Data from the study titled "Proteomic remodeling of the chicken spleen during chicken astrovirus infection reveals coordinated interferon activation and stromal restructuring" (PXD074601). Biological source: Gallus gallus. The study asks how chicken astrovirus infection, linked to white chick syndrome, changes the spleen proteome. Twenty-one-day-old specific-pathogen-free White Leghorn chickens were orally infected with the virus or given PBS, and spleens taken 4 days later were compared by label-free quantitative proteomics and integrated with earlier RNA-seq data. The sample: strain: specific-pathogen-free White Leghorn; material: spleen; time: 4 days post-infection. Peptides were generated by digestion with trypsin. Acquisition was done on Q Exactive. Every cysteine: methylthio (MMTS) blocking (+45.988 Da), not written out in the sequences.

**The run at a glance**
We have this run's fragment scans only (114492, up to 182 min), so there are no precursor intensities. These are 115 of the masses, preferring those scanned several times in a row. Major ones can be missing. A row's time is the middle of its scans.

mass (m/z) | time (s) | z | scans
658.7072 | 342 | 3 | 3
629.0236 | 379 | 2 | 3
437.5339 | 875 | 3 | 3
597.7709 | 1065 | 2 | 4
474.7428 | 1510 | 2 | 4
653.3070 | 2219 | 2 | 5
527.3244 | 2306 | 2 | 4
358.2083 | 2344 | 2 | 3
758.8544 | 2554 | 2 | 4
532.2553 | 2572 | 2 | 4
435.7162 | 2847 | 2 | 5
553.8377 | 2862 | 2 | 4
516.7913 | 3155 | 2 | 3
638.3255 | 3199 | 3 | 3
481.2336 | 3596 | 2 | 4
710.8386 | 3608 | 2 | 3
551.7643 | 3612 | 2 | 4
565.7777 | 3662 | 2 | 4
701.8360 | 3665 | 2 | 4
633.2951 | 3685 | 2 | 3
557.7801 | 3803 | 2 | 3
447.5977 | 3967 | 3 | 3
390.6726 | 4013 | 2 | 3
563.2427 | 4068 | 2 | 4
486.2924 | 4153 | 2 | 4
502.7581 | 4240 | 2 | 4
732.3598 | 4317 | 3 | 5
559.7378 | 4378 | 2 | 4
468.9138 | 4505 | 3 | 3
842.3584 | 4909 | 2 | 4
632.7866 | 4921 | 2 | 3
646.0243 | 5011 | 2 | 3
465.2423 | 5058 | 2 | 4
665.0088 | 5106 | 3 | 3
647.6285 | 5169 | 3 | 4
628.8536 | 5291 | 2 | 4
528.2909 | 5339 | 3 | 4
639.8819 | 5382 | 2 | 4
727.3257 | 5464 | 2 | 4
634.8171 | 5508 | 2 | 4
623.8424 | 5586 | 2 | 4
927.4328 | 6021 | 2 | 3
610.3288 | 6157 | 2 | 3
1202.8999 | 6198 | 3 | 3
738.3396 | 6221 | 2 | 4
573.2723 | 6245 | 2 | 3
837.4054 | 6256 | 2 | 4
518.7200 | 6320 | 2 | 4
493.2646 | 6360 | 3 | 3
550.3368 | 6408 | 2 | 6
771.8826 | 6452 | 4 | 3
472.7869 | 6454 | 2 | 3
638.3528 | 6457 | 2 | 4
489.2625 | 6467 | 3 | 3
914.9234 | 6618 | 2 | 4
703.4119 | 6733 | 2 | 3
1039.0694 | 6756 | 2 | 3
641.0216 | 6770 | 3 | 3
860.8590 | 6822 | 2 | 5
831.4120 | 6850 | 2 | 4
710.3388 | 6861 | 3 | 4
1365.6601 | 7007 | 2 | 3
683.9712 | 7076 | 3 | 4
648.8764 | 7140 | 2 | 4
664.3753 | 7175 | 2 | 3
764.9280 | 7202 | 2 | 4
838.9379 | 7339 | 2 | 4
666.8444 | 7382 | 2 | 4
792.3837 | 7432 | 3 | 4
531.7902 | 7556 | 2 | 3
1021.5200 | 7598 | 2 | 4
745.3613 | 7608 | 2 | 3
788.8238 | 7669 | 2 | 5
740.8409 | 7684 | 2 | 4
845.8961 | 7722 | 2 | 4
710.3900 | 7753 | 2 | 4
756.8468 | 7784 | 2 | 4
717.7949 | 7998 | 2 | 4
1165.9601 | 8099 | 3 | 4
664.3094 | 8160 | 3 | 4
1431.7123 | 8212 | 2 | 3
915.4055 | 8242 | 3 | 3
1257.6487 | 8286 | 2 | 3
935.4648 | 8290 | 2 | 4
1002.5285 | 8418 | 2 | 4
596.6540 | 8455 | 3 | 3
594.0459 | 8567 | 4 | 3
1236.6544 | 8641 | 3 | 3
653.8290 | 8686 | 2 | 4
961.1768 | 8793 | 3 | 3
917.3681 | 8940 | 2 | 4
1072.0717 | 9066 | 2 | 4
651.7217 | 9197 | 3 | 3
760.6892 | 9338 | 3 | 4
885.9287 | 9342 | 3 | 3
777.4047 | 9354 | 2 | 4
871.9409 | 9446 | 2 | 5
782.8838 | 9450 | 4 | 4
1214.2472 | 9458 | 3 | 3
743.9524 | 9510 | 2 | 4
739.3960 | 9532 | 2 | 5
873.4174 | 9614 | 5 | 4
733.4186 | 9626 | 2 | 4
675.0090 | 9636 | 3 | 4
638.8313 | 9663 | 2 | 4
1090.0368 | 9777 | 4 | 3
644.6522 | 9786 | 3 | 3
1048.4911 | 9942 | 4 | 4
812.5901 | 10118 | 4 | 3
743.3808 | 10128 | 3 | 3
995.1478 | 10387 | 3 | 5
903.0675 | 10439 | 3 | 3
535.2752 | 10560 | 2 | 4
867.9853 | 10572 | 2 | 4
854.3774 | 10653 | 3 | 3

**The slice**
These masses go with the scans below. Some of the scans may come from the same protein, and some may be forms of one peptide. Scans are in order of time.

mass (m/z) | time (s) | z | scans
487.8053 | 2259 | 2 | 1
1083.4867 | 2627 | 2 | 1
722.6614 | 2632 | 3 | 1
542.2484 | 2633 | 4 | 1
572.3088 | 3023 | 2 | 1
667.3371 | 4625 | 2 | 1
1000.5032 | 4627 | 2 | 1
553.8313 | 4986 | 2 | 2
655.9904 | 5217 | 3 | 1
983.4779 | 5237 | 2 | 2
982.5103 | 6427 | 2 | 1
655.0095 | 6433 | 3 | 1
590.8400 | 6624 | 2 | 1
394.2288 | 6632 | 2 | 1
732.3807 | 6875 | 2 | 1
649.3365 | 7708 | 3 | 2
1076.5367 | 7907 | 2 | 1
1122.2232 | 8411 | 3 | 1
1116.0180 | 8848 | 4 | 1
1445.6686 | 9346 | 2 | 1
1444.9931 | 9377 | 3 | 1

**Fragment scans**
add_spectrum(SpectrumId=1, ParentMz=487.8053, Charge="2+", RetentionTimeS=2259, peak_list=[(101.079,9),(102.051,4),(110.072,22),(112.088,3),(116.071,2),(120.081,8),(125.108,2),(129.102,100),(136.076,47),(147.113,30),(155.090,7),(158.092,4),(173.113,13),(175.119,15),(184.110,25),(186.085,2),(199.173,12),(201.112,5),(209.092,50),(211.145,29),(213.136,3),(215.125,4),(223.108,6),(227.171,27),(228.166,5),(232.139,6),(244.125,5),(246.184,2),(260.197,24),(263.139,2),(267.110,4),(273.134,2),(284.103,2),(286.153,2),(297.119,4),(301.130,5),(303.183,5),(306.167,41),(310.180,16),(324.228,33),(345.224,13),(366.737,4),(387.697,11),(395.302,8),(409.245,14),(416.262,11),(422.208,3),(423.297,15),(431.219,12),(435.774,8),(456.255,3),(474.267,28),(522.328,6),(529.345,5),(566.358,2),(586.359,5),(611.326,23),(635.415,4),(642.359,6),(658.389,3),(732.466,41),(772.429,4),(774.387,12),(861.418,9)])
Match: NKPLIVYK
Assignment confidence: 99%
Source protein: Scinderin (SCIN, Q5ZIV9)
Matched peaks: {"129.102": "y1-H2O", "136.076": "imm. Y", "147.113": "y1", "310.180": "y2", "366.737": "y6^2+", "409.245": "y3", "522.328": "y4", "635.415": "y5", "732.466": "y6"}
Looks chimeric with: LSYHEIGR [z=2] - y1 175.119, y2 232.139, y3 345.224, y4 474.267, y5 611.326, y6 774.387, y7 861.418

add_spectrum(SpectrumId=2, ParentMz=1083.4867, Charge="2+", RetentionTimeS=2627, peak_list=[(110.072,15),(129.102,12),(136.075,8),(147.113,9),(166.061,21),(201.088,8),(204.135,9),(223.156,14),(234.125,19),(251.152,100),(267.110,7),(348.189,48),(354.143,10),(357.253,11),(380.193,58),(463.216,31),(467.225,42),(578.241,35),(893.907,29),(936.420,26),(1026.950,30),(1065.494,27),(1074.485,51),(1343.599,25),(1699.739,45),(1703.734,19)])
Match: LHESPQMAAQHNMIDDGSGK
Assignment confidence: 99%
Source protein: Scinderin (SCIN, Q5ZIV9)
Matched peaks: {"110.072": "imm. H", "129.102": "y1-H2O", "147.113": "y1", "204.135": "y2", "223.156": "a2", "251.152": "b2", "267.110": "internal HE", "348.189": "y4", "354.143": "internal HES", "380.193": "b3", "463.216": "y5", "467.225": "b4", "578.241": "y6", "893.907": "y17^2+", "936.420": "y9", "1026.950": "y19^2+", "1074.485": "parent-H2O^2+", "1343.599": "y13", "1699.739": "y16"}

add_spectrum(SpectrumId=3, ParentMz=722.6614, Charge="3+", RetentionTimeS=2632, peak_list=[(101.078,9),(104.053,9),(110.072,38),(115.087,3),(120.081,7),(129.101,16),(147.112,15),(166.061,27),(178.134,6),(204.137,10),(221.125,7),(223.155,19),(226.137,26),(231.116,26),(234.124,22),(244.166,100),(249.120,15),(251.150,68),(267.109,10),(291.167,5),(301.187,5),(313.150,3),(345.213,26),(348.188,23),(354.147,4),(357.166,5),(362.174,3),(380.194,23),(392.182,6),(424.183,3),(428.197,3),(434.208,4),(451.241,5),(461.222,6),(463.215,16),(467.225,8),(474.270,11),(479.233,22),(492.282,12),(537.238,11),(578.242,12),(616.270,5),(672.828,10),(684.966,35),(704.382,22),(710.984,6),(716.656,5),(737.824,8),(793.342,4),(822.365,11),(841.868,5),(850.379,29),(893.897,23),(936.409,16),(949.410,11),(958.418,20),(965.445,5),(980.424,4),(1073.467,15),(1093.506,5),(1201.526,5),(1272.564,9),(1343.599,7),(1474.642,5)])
Same neutral mass as scan 2, at another charge and at about the same time. Shared peaks include that scan's y1, y2, y4, y5, y6, y9, y13 and y17^2+.
Match: LHESPQMAAQHNMIDDGSGK
Assignment confidence: 99%
Source protein: Scinderin (SCIN, Q5ZIV9)
Matched peaks: {"104.053": "imm. M", "110.072": "imm. H", "129.101": "y1-H2O", "147.112": "y1", "204.137": "y2", "223.155": "a2", "251.150": "b2", "267.109": "internal HE", "291.167": "y3", "313.150": "internal SPQ", "348.188": "y4", "380.194": "b3", "428.197": "internal PQMA", "463.215": "y5", "467.225": "b4", "537.238": "y10^2+", "578.242": "y6", "684.966": "y19^3+", "716.656": "parent-H2O^3+", "737.824": "y14^2+", "793.342": "y15-NH3^2+", "822.365": "y8", "841.868": "y16-NH3^2+", "850.379": "y16^2+", "893.897": "y17^2+", "936.409": "y9", "949.410": "y18-H2O^2+", "958.418": "y18^2+", "965.445": "b9", "1073.467": "y10", "1093.506": "b10", "1201.526": "y11", "1272.564": "y12", "1343.599": "y13", "1474.642": "y14"}

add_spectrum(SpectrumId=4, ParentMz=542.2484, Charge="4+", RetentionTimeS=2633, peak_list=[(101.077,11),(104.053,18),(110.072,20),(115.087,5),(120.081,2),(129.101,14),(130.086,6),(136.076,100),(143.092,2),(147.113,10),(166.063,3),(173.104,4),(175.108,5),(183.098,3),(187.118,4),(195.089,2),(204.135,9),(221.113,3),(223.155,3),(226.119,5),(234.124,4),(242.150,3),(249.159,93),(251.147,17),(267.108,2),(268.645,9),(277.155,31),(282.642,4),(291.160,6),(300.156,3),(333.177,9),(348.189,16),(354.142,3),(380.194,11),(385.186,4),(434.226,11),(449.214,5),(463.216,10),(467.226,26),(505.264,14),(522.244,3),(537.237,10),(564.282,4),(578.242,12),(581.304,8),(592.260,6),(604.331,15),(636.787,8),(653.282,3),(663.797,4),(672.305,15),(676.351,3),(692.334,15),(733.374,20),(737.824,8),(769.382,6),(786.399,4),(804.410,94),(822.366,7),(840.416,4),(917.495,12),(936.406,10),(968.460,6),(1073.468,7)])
Same neutral mass as scan 3, in a different charge state and at about the same time. The peaks in common include that scan's y4, y5, y6, y8, y9, y10, y10^2+ and y14^2+.
Match: LHESPQMAAQHNMIDDGSGK
Assignment confidence: 99%
Source protein: Scinderin (SCIN, Q5ZIV9)
Matched peaks: {"104.053": "imm. M", "110.072": "imm. H", "129.101": "y1-H2O", "130.086": "y1-NH3", "147.113": "y1", "204.135": "y2", "223.155": "a2", "251.147": "b2", "282.642": "b5^2+", "348.189": "y4", "354.142": "internal HES", "380.194": "b3", "449.214": "b4-H2O", "463.216": "y5", "467.226": "b4", "537.237": "y10^2+", "564.282": "b5", "578.242": "y6", "592.260": "y11-H2O^2+", "636.787": "y12^2+", "672.305": "y13^2+", "692.334": "b6", "737.824": "y14^2+", "822.366": "y8", "936.406": "y9", "1073.468": "y10"}
Looks chimeric with: YLAEVATGEK [z=2] - b2 277.155, y3 333.177, y4 434.226, y5 505.264, y6 604.331, y7 733.374, y8 804.410, y9 917.495

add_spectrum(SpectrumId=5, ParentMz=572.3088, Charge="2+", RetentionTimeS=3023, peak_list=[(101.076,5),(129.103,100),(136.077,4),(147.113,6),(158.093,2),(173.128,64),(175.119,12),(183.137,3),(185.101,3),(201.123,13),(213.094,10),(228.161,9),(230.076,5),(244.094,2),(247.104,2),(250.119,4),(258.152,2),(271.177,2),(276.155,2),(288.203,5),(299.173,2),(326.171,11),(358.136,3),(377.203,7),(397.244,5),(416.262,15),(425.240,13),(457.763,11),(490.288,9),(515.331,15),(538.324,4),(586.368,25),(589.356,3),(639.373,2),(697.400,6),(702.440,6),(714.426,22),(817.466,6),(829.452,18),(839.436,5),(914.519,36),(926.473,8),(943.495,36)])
Match: SLNDQAVQIR
Assignment confidence: 99%
Source protein: Scinderin (SCIN, Q5ZIV9)
Matched peaks: {"158.093": "y1-NH3", "173.128": "a2", "175.119": "y1", "201.123": "b2", "230.076": "internal ND", "244.094": "internal DQ", "271.177": "y2-NH3", "288.203": "y2", "299.173": "internal QAV", "358.136": "internal NDQ", "416.262": "y3", "515.331": "y4", "586.368": "y5", "697.400": "y6-NH3", "714.426": "y6", "829.452": "y7", "926.473": "y8-NH3", "943.495": "y8"}
Looks chimeric with: VKPDLVITEK [z=2] - y1 147.113, y2 276.155, y3 377.203, y4 490.288, y5 589.356, y6 702.440, y7 817.466, y8 914.519

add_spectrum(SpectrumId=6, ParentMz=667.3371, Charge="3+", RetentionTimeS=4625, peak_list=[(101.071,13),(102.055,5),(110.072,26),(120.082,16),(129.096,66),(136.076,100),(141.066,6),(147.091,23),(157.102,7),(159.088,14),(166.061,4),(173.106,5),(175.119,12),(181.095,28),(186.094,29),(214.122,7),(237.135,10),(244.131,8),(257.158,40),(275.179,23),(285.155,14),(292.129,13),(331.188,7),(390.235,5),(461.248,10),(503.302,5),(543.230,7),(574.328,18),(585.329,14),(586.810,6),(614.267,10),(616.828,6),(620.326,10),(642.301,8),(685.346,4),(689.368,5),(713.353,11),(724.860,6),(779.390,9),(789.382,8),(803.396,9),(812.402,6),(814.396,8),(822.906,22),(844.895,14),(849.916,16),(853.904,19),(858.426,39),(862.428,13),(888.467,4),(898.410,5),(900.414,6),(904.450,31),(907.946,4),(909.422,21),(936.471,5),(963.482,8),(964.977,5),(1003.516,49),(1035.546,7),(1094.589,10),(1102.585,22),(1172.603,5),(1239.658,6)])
Match: AGGVASGFNHVVTNDLSAQR
Assignment confidence: 99%
Source protein: Scinderin (SCIN, Q5ZIV9)
Matched peaks: {"101.071": "a2", "110.072": "imm. H", "120.082": "imm. F", "175.119": "y1", "257.158": "a4", "285.155": "b4", "292.129": "internal SGF", "461.248": "y4", "574.328": "y5", "620.326": "y11^2+", "689.368": "y6", "779.390": "y14^2+", "803.396": "y7", "814.396": "y15-NH3^2+", "822.906": "y15^2+", "849.916": "y16-NH3^2+", "858.426": "y16^2+", "898.410": "b10", "904.450": "y8", "907.946": "y17^2+", "936.471": "y18^2+", "964.977": "y19^2+", "1003.516": "y9", "1102.585": "y10", "1239.658": "y11"}

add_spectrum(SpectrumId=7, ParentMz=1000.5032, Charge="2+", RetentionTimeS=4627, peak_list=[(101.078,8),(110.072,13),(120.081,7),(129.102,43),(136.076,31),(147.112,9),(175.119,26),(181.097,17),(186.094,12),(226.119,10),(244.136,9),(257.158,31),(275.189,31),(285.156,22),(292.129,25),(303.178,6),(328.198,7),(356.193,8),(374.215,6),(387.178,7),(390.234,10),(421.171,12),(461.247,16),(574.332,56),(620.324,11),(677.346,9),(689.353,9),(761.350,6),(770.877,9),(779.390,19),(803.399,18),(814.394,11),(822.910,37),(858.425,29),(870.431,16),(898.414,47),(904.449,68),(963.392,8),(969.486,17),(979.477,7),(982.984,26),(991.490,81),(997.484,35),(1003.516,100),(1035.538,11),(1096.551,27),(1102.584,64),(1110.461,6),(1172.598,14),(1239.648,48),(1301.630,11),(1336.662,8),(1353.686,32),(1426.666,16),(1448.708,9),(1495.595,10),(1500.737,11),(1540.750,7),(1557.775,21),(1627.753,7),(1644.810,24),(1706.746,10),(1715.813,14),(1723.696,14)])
The same neutral mass as scan 6, at another charge and at about the same time. The peaks in common include that scan's y8, y9, y10, y11, y11^2+, y14^2+, y15^2+ and y16^2+.
Match: AGGVASGFNHVVTNDLSAQR
Assignment confidence: 99%
Source protein: Scinderin (SCIN, Q5ZIV9)
Matched peaks: {"110.072": "imm. H", "120.081": "imm. F", "175.119": "y1", "285.156": "b4", "292.129": "internal SGF", "303.178": "y2", "328.198": "a5", "356.193": "b5", "374.215": "y3", "461.247": "y4", "574.332": "y5", "620.324": "y11^2+", "677.346": "y12^2+", "689.353": "y6", "761.350": "b9", "770.877": "y14-NH3^2+", "779.390": "y14^2+", "803.399": "y7", "814.394": "y15-NH3^2+", "822.910": "y15^2+", "858.425": "y16^2+", "898.414": "b10", "904.449": "y8", "969.486": "a11", "979.477": "b11-H2O", "991.490": "parent-H2O^2+", "997.484": "b11", "1003.516": "y9", "1096.551": "b12", "1102.584": "y10", "1239.648": "y11", "1336.662": "y12-NH3", "1353.686": "y12", "1426.666": "b15", "1540.750": "y14-NH3", "1557.775": "y14", "1644.810": "y15"}

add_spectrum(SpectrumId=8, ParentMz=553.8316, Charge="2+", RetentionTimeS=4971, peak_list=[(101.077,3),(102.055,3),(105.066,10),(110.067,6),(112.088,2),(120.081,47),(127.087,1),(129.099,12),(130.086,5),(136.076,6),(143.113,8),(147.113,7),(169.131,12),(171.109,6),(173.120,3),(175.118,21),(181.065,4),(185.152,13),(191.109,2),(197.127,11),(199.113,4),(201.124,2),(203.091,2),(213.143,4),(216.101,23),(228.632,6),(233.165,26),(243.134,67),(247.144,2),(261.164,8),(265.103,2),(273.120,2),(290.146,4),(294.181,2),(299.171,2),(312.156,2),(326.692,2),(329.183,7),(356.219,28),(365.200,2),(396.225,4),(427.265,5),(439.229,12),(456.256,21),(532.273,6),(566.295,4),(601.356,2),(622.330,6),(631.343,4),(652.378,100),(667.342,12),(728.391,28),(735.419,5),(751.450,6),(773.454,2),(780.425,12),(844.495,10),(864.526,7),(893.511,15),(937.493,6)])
Match: LELVPVPPSR
Assignment confidence: 99%
Source protein: Scinderin (SCIN, Q5ZIV9)
Matched peaks: {"102.055": "imm. E", "112.088": "imm. R-NH3", "175.118": "y1", "197.127": "internal VP", "243.134": "b2", "294.181": "internal PVP", "326.692": "y6^2+", "356.219": "b3", "439.229": "y4-NH3", "456.256": "y4", "652.378": "y6", "751.450": "y7", "864.526": "y8"}

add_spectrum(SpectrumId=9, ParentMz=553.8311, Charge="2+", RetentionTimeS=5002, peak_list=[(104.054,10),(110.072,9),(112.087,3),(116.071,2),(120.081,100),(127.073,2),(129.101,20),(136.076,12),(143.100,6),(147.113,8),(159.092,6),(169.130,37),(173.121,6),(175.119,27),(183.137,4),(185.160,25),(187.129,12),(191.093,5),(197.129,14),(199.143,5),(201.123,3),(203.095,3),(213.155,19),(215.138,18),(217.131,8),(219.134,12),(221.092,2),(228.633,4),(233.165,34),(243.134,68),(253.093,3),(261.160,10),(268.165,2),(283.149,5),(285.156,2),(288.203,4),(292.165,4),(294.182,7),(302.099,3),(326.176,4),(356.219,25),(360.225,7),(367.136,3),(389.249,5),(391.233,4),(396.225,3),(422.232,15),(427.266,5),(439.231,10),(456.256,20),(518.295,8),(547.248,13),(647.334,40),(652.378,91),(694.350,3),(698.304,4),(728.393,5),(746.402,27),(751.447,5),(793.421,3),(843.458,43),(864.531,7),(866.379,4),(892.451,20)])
The same precursor as scan 8. The peaks in common include that scan's b2, b3, y1, y4, y6, y7 and y8.
Match: LELVPVPPSR
Assignment confidence: 99%
Source protein: Scinderin (SCIN, Q5ZIV9)
Matched peaks: {"112.087": "imm. R-NH3", "175.119": "y1", "215.138": "a2", "243.134": "b2", "294.182": "internal PVP", "356.219": "b3", "391.233": "internal PVPP", "439.231": "y4-NH3", "456.256": "y4", "652.378": "y6", "751.447": "y7", "864.531": "y8"}

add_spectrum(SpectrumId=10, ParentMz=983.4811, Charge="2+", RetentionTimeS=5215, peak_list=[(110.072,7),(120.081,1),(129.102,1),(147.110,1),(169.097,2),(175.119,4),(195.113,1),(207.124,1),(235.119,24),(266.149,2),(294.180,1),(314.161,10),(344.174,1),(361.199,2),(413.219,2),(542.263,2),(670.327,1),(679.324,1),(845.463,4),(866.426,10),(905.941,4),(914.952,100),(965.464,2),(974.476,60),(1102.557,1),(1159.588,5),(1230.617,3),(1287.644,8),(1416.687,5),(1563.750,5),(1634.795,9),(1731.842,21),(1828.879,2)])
Match: HPPAFEGAGQESGLQVWR
Assignment confidence: 99%
Source protein: Scinderin (SCIN, Q5ZIV9)
Matched peaks: {"110.072": "imm. H", "120.081": "imm. F", "169.097": "internal PA", "175.119": "y1", "195.113": "internal PP", "207.124": "a2", "235.119": "b2", "266.149": "internal PPA", "314.161": "b3-H2O", "344.174": "y2-NH3", "361.199": "y2", "413.219": "internal PPAF", "542.263": "internal PPAFE", "679.324": "b6", "845.463": "y7", "866.426": "y16^2+", "905.941": "y17-H2O^2+", "914.952": "y17^2+", "974.476": "parent-H2O^2+", "1102.557": "y9", "1159.588": "y10", "1230.617": "y11", "1287.644": "y12", "1416.687": "y13", "1563.750": "y14", "1634.795": "y15", "1731.842": "y16", "1828.879": "y17"}

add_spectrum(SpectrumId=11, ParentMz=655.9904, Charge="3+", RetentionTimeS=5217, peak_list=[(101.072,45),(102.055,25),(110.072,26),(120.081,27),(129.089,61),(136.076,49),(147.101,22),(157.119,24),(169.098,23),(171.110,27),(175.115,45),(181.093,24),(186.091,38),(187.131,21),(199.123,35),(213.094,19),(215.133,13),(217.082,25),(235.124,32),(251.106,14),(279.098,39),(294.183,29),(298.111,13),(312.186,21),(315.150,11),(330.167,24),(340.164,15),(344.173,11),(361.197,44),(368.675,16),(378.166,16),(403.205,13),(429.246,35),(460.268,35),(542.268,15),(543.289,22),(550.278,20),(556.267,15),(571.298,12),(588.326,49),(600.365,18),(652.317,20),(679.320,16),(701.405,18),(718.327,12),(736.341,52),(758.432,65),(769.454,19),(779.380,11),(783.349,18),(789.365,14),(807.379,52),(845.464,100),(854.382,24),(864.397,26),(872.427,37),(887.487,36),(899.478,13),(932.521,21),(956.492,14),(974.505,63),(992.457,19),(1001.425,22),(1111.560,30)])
The same neutral mass as scan 10, in a different charge state and at about the same time. The peaks in common include that scan's b6, y2 and y7.
Match: HPPAFEGAGQESGLQVWR
Assignment confidence: 99%
Source protein: Scinderin (SCIN, Q5ZIV9)
Matched peaks: {"101.072": "imm. Q", "102.055": "imm. E", "110.072": "imm. H", "120.081": "imm. F", "169.098": "internal PA", "217.082": "internal ES", "340.164": "b6^2+", "344.173": "y2-NH3", "361.197": "y2", "368.675": "b7^2+", "403.205": "b4", "460.268": "y3", "550.278": "b5", "571.298": "y4-NH3", "588.326": "y4", "679.320": "b6", "701.405": "y5", "718.327": "b7-H2O", "736.341": "b7", "758.432": "y6", "779.380": "a8", "789.365": "b8-H2O", "807.379": "b8", "845.464": "y7", "864.397": "b9", "956.492": "y8-H2O", "974.505": "y8", "992.457": "b10"}
Looks chimeric with: YDVYLINPQGK [z=2] - b2 279.098, b3 378.166, y4 429.246, y5 543.289, y7 769.454, y8 932.521

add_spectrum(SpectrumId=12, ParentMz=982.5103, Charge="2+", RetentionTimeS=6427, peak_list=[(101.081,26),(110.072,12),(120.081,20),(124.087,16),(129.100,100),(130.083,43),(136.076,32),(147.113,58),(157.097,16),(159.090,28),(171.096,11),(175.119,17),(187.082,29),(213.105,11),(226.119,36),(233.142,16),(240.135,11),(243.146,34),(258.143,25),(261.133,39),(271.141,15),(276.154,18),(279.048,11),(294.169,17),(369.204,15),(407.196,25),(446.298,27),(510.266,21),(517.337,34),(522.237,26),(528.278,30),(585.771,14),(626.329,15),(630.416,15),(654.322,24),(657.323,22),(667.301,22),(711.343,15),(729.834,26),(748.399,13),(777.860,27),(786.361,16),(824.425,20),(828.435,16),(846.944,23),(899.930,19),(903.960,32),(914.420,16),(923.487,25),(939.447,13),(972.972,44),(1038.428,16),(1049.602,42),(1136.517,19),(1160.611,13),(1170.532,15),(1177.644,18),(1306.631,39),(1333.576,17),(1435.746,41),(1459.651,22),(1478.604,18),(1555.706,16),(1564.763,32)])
Match: GVNKEEEQGAQYIASVLK isolated at M+1
Assignment confidence: 99%
Source protein: Scinderin (SCIN, Q5ZIV9)
Matched peaks: {"129.100": "a2", "136.076": "imm. Y", "147.113": "y1", "157.097": "b2", "240.135": "internal KE-H2O", "243.146": "a3", "258.143": "internal KE", "271.141": "b3", "446.298": "y4", "510.266": "b5-H2O", "517.337": "y5", "528.278": "b5", "585.771": "b11^2+", "630.416": "y6", "657.323": "b6", "667.301": "b12^2+", "786.361": "b7", "846.944": "y15^2+", "903.960": "y16^2+", "914.420": "b8", "1049.602": "y10", "1160.611": "y11-NH3", "1170.532": "b11", "1177.644": "y11", "1333.576": "b12", "1435.746": "y13", "1564.763": "y14"}

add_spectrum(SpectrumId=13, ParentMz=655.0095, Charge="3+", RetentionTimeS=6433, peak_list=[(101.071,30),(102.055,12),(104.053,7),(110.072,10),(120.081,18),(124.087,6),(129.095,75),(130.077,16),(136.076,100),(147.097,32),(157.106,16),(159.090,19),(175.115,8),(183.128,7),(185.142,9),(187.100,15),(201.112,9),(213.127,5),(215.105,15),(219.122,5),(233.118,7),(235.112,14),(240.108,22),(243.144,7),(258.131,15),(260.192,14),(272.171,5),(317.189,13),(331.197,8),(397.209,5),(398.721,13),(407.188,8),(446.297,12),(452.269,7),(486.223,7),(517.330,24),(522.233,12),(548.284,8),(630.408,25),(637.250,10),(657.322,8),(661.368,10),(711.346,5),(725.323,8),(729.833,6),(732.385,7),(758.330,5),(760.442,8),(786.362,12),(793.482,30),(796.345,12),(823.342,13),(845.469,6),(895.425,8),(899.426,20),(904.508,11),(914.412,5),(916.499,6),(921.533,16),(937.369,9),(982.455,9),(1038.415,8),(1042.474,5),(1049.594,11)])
Match: GVNKEEEQGAQYIASVLK
Assignment confidence: 99%
Source protein: Scinderin (SCIN, Q5ZIV9)
Matched peaks: {"101.071": "imm. Q", "102.055": "imm. E", "136.076": "imm. Y", "243.144": "a3", "260.192": "y2", "446.297": "y4", "452.269": "y8-H2O^2+", "486.223": "b9^2+", "517.330": "y5", "630.408": "y6", "657.322": "b6", "786.362": "b7", "793.482": "y7", "904.508": "y8-NH3", "914.412": "b8", "921.533": "y8", "1042.474": "b10", "1049.594": "y10"}

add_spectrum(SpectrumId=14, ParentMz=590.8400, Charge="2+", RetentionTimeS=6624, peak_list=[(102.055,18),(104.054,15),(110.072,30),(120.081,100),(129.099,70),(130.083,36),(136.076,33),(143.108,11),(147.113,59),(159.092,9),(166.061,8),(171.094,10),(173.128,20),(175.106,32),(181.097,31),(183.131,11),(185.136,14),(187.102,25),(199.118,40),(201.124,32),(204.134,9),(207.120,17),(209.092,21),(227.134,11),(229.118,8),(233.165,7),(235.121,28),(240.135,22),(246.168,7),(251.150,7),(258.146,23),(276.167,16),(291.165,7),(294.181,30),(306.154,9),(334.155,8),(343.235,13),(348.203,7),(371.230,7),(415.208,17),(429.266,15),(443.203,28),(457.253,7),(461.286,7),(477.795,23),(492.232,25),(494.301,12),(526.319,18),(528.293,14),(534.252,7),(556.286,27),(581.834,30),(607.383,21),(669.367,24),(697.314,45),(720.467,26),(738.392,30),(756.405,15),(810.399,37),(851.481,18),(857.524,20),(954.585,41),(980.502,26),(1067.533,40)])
Match: EPPHLLSLFK
Assignment confidence: 99%
Source protein: Scinderin (SCIN, Q5ZIV9)
Matched peaks: {"102.055": "a1", "110.072": "imm. H", "120.081": "imm. F", "147.113": "y1", "209.092": "b2-H2O", "294.181": "y2", "348.203": "internal PHL", "429.266": "y7^2+", "443.203": "b4-H2O", "461.286": "internal PHLL", "477.795": "y8^2+", "494.301": "y4", "526.319": "y9^2+", "556.286": "b5-H2O", "581.834": "parent-H2O^2+", "607.383": "y5", "669.367": "b6-H2O", "720.467": "y6", "756.405": "b7-H2O", "857.524": "y7", "954.585": "y8"}
Looks chimeric with: ISGLIYEETR [z=2] - b2 201.124, b3 258.146, y2 276.167, b4 371.230, y4 534.252, y5 697.314, y6 810.399, y8 980.502, y9 1067.533

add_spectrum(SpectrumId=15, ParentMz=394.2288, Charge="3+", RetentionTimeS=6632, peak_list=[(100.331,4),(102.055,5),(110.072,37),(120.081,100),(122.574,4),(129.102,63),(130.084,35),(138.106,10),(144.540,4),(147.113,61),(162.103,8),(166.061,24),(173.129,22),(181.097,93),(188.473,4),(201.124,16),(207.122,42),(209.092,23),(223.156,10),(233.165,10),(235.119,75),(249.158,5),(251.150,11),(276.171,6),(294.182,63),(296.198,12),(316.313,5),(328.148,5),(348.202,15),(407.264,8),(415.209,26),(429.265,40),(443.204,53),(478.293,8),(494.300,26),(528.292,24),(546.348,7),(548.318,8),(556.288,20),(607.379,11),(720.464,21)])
Same neutral mass as scan 14, in a different charge state and at about the same time. The peaks in common include scan 14's y1, y2, y4, y5, y6 and y7^2+.
Match: EPPHLLSLFK
Assignment confidence: 99%
Source protein: Scinderin (SCIN, Q5ZIV9)
Matched peaks: {"102.055": "a1", "110.072": "imm. H", "120.081": "imm. F", "129.102": "y1-H2O", "130.084": "y1-NH3", "147.113": "y1", "173.129": "internal LS-CO", "201.124": "internal LS", "207.122": "internal PH-CO", "209.092": "b2-H2O", "223.156": "internal HL-CO", "235.119": "internal PH", "251.150": "internal HL", "276.171": "y2-H2O", "294.182": "y2", "348.202": "internal PHL", "407.264": "y3", "429.265": "y7^2+", "443.204": "b4-H2O", "494.300": "y4", "548.318": "internal PHLLS", "556.288": "b5-H2O", "607.379": "y5", "720.464": "y6"}

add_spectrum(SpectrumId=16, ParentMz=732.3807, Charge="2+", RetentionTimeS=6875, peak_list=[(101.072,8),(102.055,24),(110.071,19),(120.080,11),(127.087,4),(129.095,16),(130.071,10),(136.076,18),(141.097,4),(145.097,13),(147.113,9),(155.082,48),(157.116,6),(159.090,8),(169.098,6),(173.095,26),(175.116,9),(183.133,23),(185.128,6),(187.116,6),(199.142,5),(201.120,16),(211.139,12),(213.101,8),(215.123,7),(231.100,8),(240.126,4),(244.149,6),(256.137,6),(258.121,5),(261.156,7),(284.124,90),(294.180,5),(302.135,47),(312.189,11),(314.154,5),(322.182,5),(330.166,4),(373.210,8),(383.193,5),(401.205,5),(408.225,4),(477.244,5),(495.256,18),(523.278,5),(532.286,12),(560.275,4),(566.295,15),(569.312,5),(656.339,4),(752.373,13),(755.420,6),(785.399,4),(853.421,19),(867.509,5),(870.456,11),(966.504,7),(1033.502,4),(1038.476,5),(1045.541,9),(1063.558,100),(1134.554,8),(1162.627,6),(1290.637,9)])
Match: ATEVPLTWASFNK
Assignment confidence: 99%
Source protein: Scinderin (SCIN, Q5ZIV9)
Matched peaks: {"102.055": "imm. E", "120.080": "imm. F", "145.097": "a2", "147.113": "y1", "155.082": "b2-H2O", "159.090": "imm. W", "231.100": "internal TE", "261.156": "y2", "284.124": "b3-H2O", "302.135": "b3", "330.166": "internal TEV", "373.210": "a4", "383.193": "b4-H2O", "401.205": "b4", "408.225": "y3", "477.244": "y4-H2O", "495.256": "y4", "523.278": "y9-H2O^2+", "532.286": "y9^2+", "566.295": "y5", "569.312": "internal PLTWA", "656.339": "internal PLTWAS", "752.373": "y6", "853.421": "y7", "966.504": "y8", "1045.541": "y9-H2O", "1063.558": "y9", "1162.627": "y10"}

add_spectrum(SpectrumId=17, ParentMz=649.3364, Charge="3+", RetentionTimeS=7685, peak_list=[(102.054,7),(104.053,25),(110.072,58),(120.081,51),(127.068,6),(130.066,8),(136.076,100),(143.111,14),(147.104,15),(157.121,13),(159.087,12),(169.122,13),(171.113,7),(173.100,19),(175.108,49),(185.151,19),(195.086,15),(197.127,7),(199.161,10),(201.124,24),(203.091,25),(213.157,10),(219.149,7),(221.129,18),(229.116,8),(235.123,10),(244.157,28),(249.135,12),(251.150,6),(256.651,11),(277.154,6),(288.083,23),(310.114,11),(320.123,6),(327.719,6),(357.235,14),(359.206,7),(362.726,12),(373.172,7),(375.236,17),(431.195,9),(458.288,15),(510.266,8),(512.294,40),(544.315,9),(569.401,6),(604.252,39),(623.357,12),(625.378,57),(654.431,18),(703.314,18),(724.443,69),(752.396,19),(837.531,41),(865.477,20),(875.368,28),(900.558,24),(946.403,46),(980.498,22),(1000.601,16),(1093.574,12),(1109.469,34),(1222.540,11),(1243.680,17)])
Match: HGDFFVGDAYLVLHTVR
Assignment confidence: 99%
Source protein: Scinderin (SCIN, Q5ZIV9)
Matched peaks: {"110.072": "imm. H", "120.081": "imm. F", "136.076": "imm. Y", "195.086": "b2", "201.124": "internal TV", "251.150": "internal LH", "256.651": "y4^2+", "277.154": "internal YL", "310.114": "b3", "320.123": "internal GDF", "362.726": "y6^2+", "375.236": "y3", "512.294": "y4", "604.252": "b5", "625.378": "y5", "703.314": "b6", "724.443": "y6", "837.531": "y7", "875.368": "b8", "946.403": "b9", "1000.601": "y8", "1109.469": "b10", "1222.540": "b11", "1243.680": "y11"}
Looks chimeric with: MALDIEIATYR [z=2] - b4 431.195, y4 510.266, y6 752.396, y7 865.477, y8 980.498

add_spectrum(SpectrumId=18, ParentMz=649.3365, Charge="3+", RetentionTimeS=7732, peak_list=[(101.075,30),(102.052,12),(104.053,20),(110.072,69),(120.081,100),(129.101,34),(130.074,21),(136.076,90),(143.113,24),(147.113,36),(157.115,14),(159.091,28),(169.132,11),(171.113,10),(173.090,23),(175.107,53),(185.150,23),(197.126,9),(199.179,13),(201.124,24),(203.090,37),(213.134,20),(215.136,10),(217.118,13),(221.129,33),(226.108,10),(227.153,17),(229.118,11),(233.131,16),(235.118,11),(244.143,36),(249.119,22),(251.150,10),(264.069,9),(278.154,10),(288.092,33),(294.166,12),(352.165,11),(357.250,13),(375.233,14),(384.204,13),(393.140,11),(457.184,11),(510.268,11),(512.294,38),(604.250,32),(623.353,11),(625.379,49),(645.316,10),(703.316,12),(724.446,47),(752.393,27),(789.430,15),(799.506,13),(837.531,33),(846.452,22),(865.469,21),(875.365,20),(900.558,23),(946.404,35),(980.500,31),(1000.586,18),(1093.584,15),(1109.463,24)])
Same precursor as scan 17. Shared peaks include scan 17's b9, b10, y3, y4, y5, y6, y7 and y8.
Match: HGDFFVGDAYLVLHTVR
Assignment confidence: 99%
Source protein: Scinderin (SCIN, Q5ZIV9)
Matched peaks: {"110.072": "imm. H", "120.081": "imm. F", "136.076": "imm. Y", "352.165": "b6^2+", "375.233": "y3", "457.184": "b4", "512.294": "y4", "604.250": "b5", "625.379": "y5", "703.316": "b6", "724.446": "y6", "837.531": "y7", "875.365": "b8", "946.404": "b9", "1000.586": "y8", "1109.463": "b10"}
Looks chimeric with: MALDIEIATYR [z=2] - y4 510.268, y5 623.353, y6 752.393, y8 980.500, y9 1093.584

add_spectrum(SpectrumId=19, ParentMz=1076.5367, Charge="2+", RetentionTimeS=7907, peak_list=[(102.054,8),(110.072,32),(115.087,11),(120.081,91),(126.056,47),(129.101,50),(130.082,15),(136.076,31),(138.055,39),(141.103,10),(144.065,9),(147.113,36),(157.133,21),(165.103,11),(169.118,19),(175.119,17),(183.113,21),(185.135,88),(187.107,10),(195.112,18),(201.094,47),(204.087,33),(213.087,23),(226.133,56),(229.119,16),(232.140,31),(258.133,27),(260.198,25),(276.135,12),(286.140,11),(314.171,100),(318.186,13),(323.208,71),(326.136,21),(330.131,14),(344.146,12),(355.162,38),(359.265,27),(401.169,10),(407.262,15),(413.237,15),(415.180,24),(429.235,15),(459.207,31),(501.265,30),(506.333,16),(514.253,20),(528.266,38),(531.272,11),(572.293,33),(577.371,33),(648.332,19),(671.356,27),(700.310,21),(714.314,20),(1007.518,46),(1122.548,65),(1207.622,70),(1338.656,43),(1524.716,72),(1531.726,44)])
Match: IAEVDVDAMSLNSNDAFVLK isolated at M+1
Assignment confidence: 99%
Source protein: Scinderin (SCIN, Q5ZIV9)
Matched peaks: {"102.054": "imm. E", "120.081": "imm. F", "129.101": "y1-H2O", "147.113": "y1", "157.133": "a2", "260.198": "y2", "286.140": "internal VDA", "314.171": "b3", "326.136": "internal EVD-H2O", "330.131": "internal DVD", "344.146": "internal EVD", "359.265": "y3", "401.169": "internal DVDA", "413.237": "b4", "415.180": "internal AEVD", "506.333": "y4", "528.266": "b5", "577.371": "y5", "1007.518": "y9", "1207.622": "y11", "1338.656": "y12", "1524.716": "y14"}

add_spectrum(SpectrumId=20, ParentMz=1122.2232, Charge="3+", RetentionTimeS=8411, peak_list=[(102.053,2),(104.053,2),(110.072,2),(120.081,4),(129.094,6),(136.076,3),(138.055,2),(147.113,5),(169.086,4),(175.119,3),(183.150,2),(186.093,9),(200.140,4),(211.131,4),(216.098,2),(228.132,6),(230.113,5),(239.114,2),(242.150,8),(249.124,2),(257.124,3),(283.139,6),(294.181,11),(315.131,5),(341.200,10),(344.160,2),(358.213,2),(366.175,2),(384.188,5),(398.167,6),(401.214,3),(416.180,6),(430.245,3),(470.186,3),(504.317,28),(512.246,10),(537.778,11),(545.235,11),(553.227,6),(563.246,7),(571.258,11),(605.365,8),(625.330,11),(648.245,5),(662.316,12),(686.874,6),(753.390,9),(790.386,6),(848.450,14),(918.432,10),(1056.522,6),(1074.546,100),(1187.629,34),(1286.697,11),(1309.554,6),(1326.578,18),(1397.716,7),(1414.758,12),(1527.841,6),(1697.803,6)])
Match: NAETFVQQMNYPANTQIQVLPEGGETPIFK
Assignment confidence: 99%
Source protein: Scinderin (SCIN, Q5ZIV9)
Matched peaks: {"104.053": "imm. M", "120.081": "imm. F", "136.076": "imm. Y", "147.113": "y1", "200.140": "internal VQ-CO", "216.098": "internal NT", "228.132": "internal VQ", "230.113": "internal TQ", "242.150": "internal QI", "249.124": "internal TF", "257.124": "internal QQ", "283.139": "internal PAN", "294.181": "y2", "315.131": "b3", "358.213": "internal PIF", "384.188": "internal PANT", "398.167": "b4-H2O", "416.180": "b4", "470.186": "internal PEGGE", "504.317": "y4", "512.246": "internal PANTQ", "537.778": "y10^2+", "545.235": "b5-H2O", "563.246": "b5", "605.365": "y5", "625.330": "internal PANTQI", "662.316": "b6", "848.450": "y8", "918.432": "b8", "1074.546": "y10", "1187.629": "y11", "1286.697": "y12", "1309.554": "b11-NH3", "1326.578": "b11", "1414.758": "y13", "1527.841": "y14"}

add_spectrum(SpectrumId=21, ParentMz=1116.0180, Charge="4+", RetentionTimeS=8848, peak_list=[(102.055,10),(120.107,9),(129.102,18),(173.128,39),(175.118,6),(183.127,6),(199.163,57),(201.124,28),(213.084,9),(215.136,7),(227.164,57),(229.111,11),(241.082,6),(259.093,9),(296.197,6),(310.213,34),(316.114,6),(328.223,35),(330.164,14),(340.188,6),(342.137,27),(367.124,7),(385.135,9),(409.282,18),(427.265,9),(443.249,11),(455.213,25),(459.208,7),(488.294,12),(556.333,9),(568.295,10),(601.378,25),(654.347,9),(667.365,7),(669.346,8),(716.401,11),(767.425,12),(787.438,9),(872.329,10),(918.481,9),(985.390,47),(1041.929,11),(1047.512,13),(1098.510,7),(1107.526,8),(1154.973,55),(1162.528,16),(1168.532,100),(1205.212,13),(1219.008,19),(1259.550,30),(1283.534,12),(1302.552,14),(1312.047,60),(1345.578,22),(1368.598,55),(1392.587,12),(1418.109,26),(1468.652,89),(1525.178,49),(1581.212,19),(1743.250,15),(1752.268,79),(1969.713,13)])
Match: LITVEEGSEPDELITVLGEKPELPECSDDDDEMADIANRK
Assignment confidence: 99%
Source protein: Scinderin (SCIN, Q5ZIV9)
Matched peaks: {"102.055": "imm. E", "129.102": "y1-H2O", "173.128": "internal TV-CO", "201.124": "internal TV", "213.084": "internal PD", "215.136": "internal IT", "241.082": "internal EE-H2O", "259.093": "internal EE", "310.213": "b3-H2O", "316.114": "internal EEG", "328.223": "b3", "330.164": "internal TVE", "340.188": "internal PEL", "409.282": "b4-H2O", "443.249": "internal ITVE", "455.213": "internal PDEL", "459.208": "internal TVEE", "488.294": "y4", "556.333": "b5", "568.295": "internal PDELI", "601.378": "y5", "667.365": "b6-H2O", "669.346": "internal PDELIT", "716.401": "y6", "787.438": "y7", "872.329": "y15^2+", "918.481": "y8", "985.390": "y17^2+", "1041.929": "y18^2+", "1047.512": "y9", "1154.973": "y20^2+", "1168.532": "y31^3+", "1219.008": "y21^2+", "1259.550": "y34^3+", "1283.534": "y22^2+", "1312.047": "y23^2+", "1345.578": "y36^3+", "1368.598": "y24^2+", "1392.587": "y12", "1418.109": "y25^2+", "1468.652": "y26^2+", "1525.178": "y27^2+", "1752.268": "y31^2+"}

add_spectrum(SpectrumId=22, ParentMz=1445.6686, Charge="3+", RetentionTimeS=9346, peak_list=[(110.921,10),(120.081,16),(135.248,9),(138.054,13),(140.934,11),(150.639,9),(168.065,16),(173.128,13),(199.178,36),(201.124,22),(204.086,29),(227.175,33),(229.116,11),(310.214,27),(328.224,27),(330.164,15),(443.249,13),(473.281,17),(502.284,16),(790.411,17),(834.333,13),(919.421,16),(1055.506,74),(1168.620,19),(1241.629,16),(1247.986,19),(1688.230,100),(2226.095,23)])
Match: LITVEEGSEPDELITVLGEKPELPECSDDDDEMADIANR isolated at M+2
Assignment confidence: 60%
Source protein: Scinderin (SCIN, Q5ZIV9), if the peptide is right
Matched peaks: {"199.178": "a2", "227.175": "b2", "229.116": "internal VE", "310.214": "b3-H2O", "328.224": "b3", "330.164": "internal TVE", "443.249": "internal ITVE", "473.281": "y4", "919.421": "y8", "1055.506": "b10", "1247.986": "y22^2+", "1688.230": "y30^2+"}

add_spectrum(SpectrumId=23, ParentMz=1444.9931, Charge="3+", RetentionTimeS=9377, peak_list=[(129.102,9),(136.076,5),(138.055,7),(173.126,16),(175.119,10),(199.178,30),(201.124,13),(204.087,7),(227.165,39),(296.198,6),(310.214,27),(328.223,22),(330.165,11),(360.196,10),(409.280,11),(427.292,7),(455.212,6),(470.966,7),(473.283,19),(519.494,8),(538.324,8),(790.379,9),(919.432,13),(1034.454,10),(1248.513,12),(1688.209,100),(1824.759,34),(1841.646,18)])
Relative to scan 21, this peptide measures about 128.09 Da lighter. Recurring here: scan 21's b3. Shifted by that mass: scan 21's y5 to 473.283 (y4 here), y8 to 790.379 (y7 here), y9 to 919.432 (y8 here).
Match: LITVEEGSEPDELITVLGEKPELPECSDDDDEMADIANR
Assignment confidence: 60%
Source protein: Scinderin (SCIN, Q5ZIV9), if the peptide is right
Matched peaks: {"175.119": "y1", "199.178": "a2", "201.124": "internal TV", "310.214": "b3-H2O", "328.223": "b3", "330.165": "internal TVE", "360.196": "y3", "409.280": "b4-H2O", "427.292": "b4", "455.212": "internal PDEL", "473.283": "y4", "538.324": "b5-H2O", "790.379": "y7", "919.432": "y8", "1034.454": "y9", "1841.646": "y16"}

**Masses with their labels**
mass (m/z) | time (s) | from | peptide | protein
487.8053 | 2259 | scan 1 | NKPLIVYK | SCIN
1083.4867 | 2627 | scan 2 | LHESPQMAAQHNMIDDGSGK | SCIN
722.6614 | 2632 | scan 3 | LHESPQMAAQHNMIDDGSGK | SCIN
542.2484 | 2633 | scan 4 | LHESPQMAAQHNMIDDGSGK | SCIN
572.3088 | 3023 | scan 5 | SLNDQAVQIR | SCIN
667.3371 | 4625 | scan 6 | AGGVASGFNHVVTNDLSAQR | SCIN
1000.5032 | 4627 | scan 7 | AGGVASGFNHVVTNDLSAQR | SCIN
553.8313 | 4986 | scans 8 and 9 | LELVPVPPSR | SCIN
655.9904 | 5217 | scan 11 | HPPAFEGAGQESGLQVWR | SCIN
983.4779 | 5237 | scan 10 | HPPAFEGAGQESGLQVWR | SCIN
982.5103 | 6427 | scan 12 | GVNKEEEQGAQYIASVLK isolated at M+1 | SCIN
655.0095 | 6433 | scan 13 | GVNKEEEQGAQYIASVLK | SCIN
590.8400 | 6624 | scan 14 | EPPHLLSLFK | SCIN
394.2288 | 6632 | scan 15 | EPPHLLSLFK | SCIN
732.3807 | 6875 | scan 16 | ATEVPLTWASFNK | SCIN
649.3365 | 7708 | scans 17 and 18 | HGDFFVGDAYLVLHTVR | SCIN
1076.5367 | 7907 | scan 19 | IAEVDVDAMSLNSNDAFVLK isolated at M+1 | SCIN
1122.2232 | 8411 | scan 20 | NAETFVQQMNYPANTQIQVLPEGGETPIFK | SCIN
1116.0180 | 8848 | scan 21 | LITVEEGSEPDELITVLGEKPELPECSDDDDEMADIANRK | SCIN
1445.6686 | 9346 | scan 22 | LITVEEGSEPDELITVLGEKPELPECSDDDDEMADIANR isolated at M+2 (uncertain) | SCIN, if the peptide is right
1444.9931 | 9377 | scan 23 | LITVEEGSEPDELITVLGEKPELPECSDDDDEMADIANR (uncertain) | SCIN, if the peptide is right

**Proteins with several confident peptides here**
- Scans 1, 2, 3, 4, 5, 6, 7, 8, 9, 10, 11, 12, 13, 14, 15, 16, 17, 18, 19, 20 and 21: 13 peptides of Scinderin (SCIN, Q5ZIV9). These scans cover residues 6-23, 27-53, 119-138, 150-162, 208-247, 312-341, 378-397, 463-472, 478-495, 525-544 and 557-574 of its 717 residues. Scans 22 and 23 may belong here too.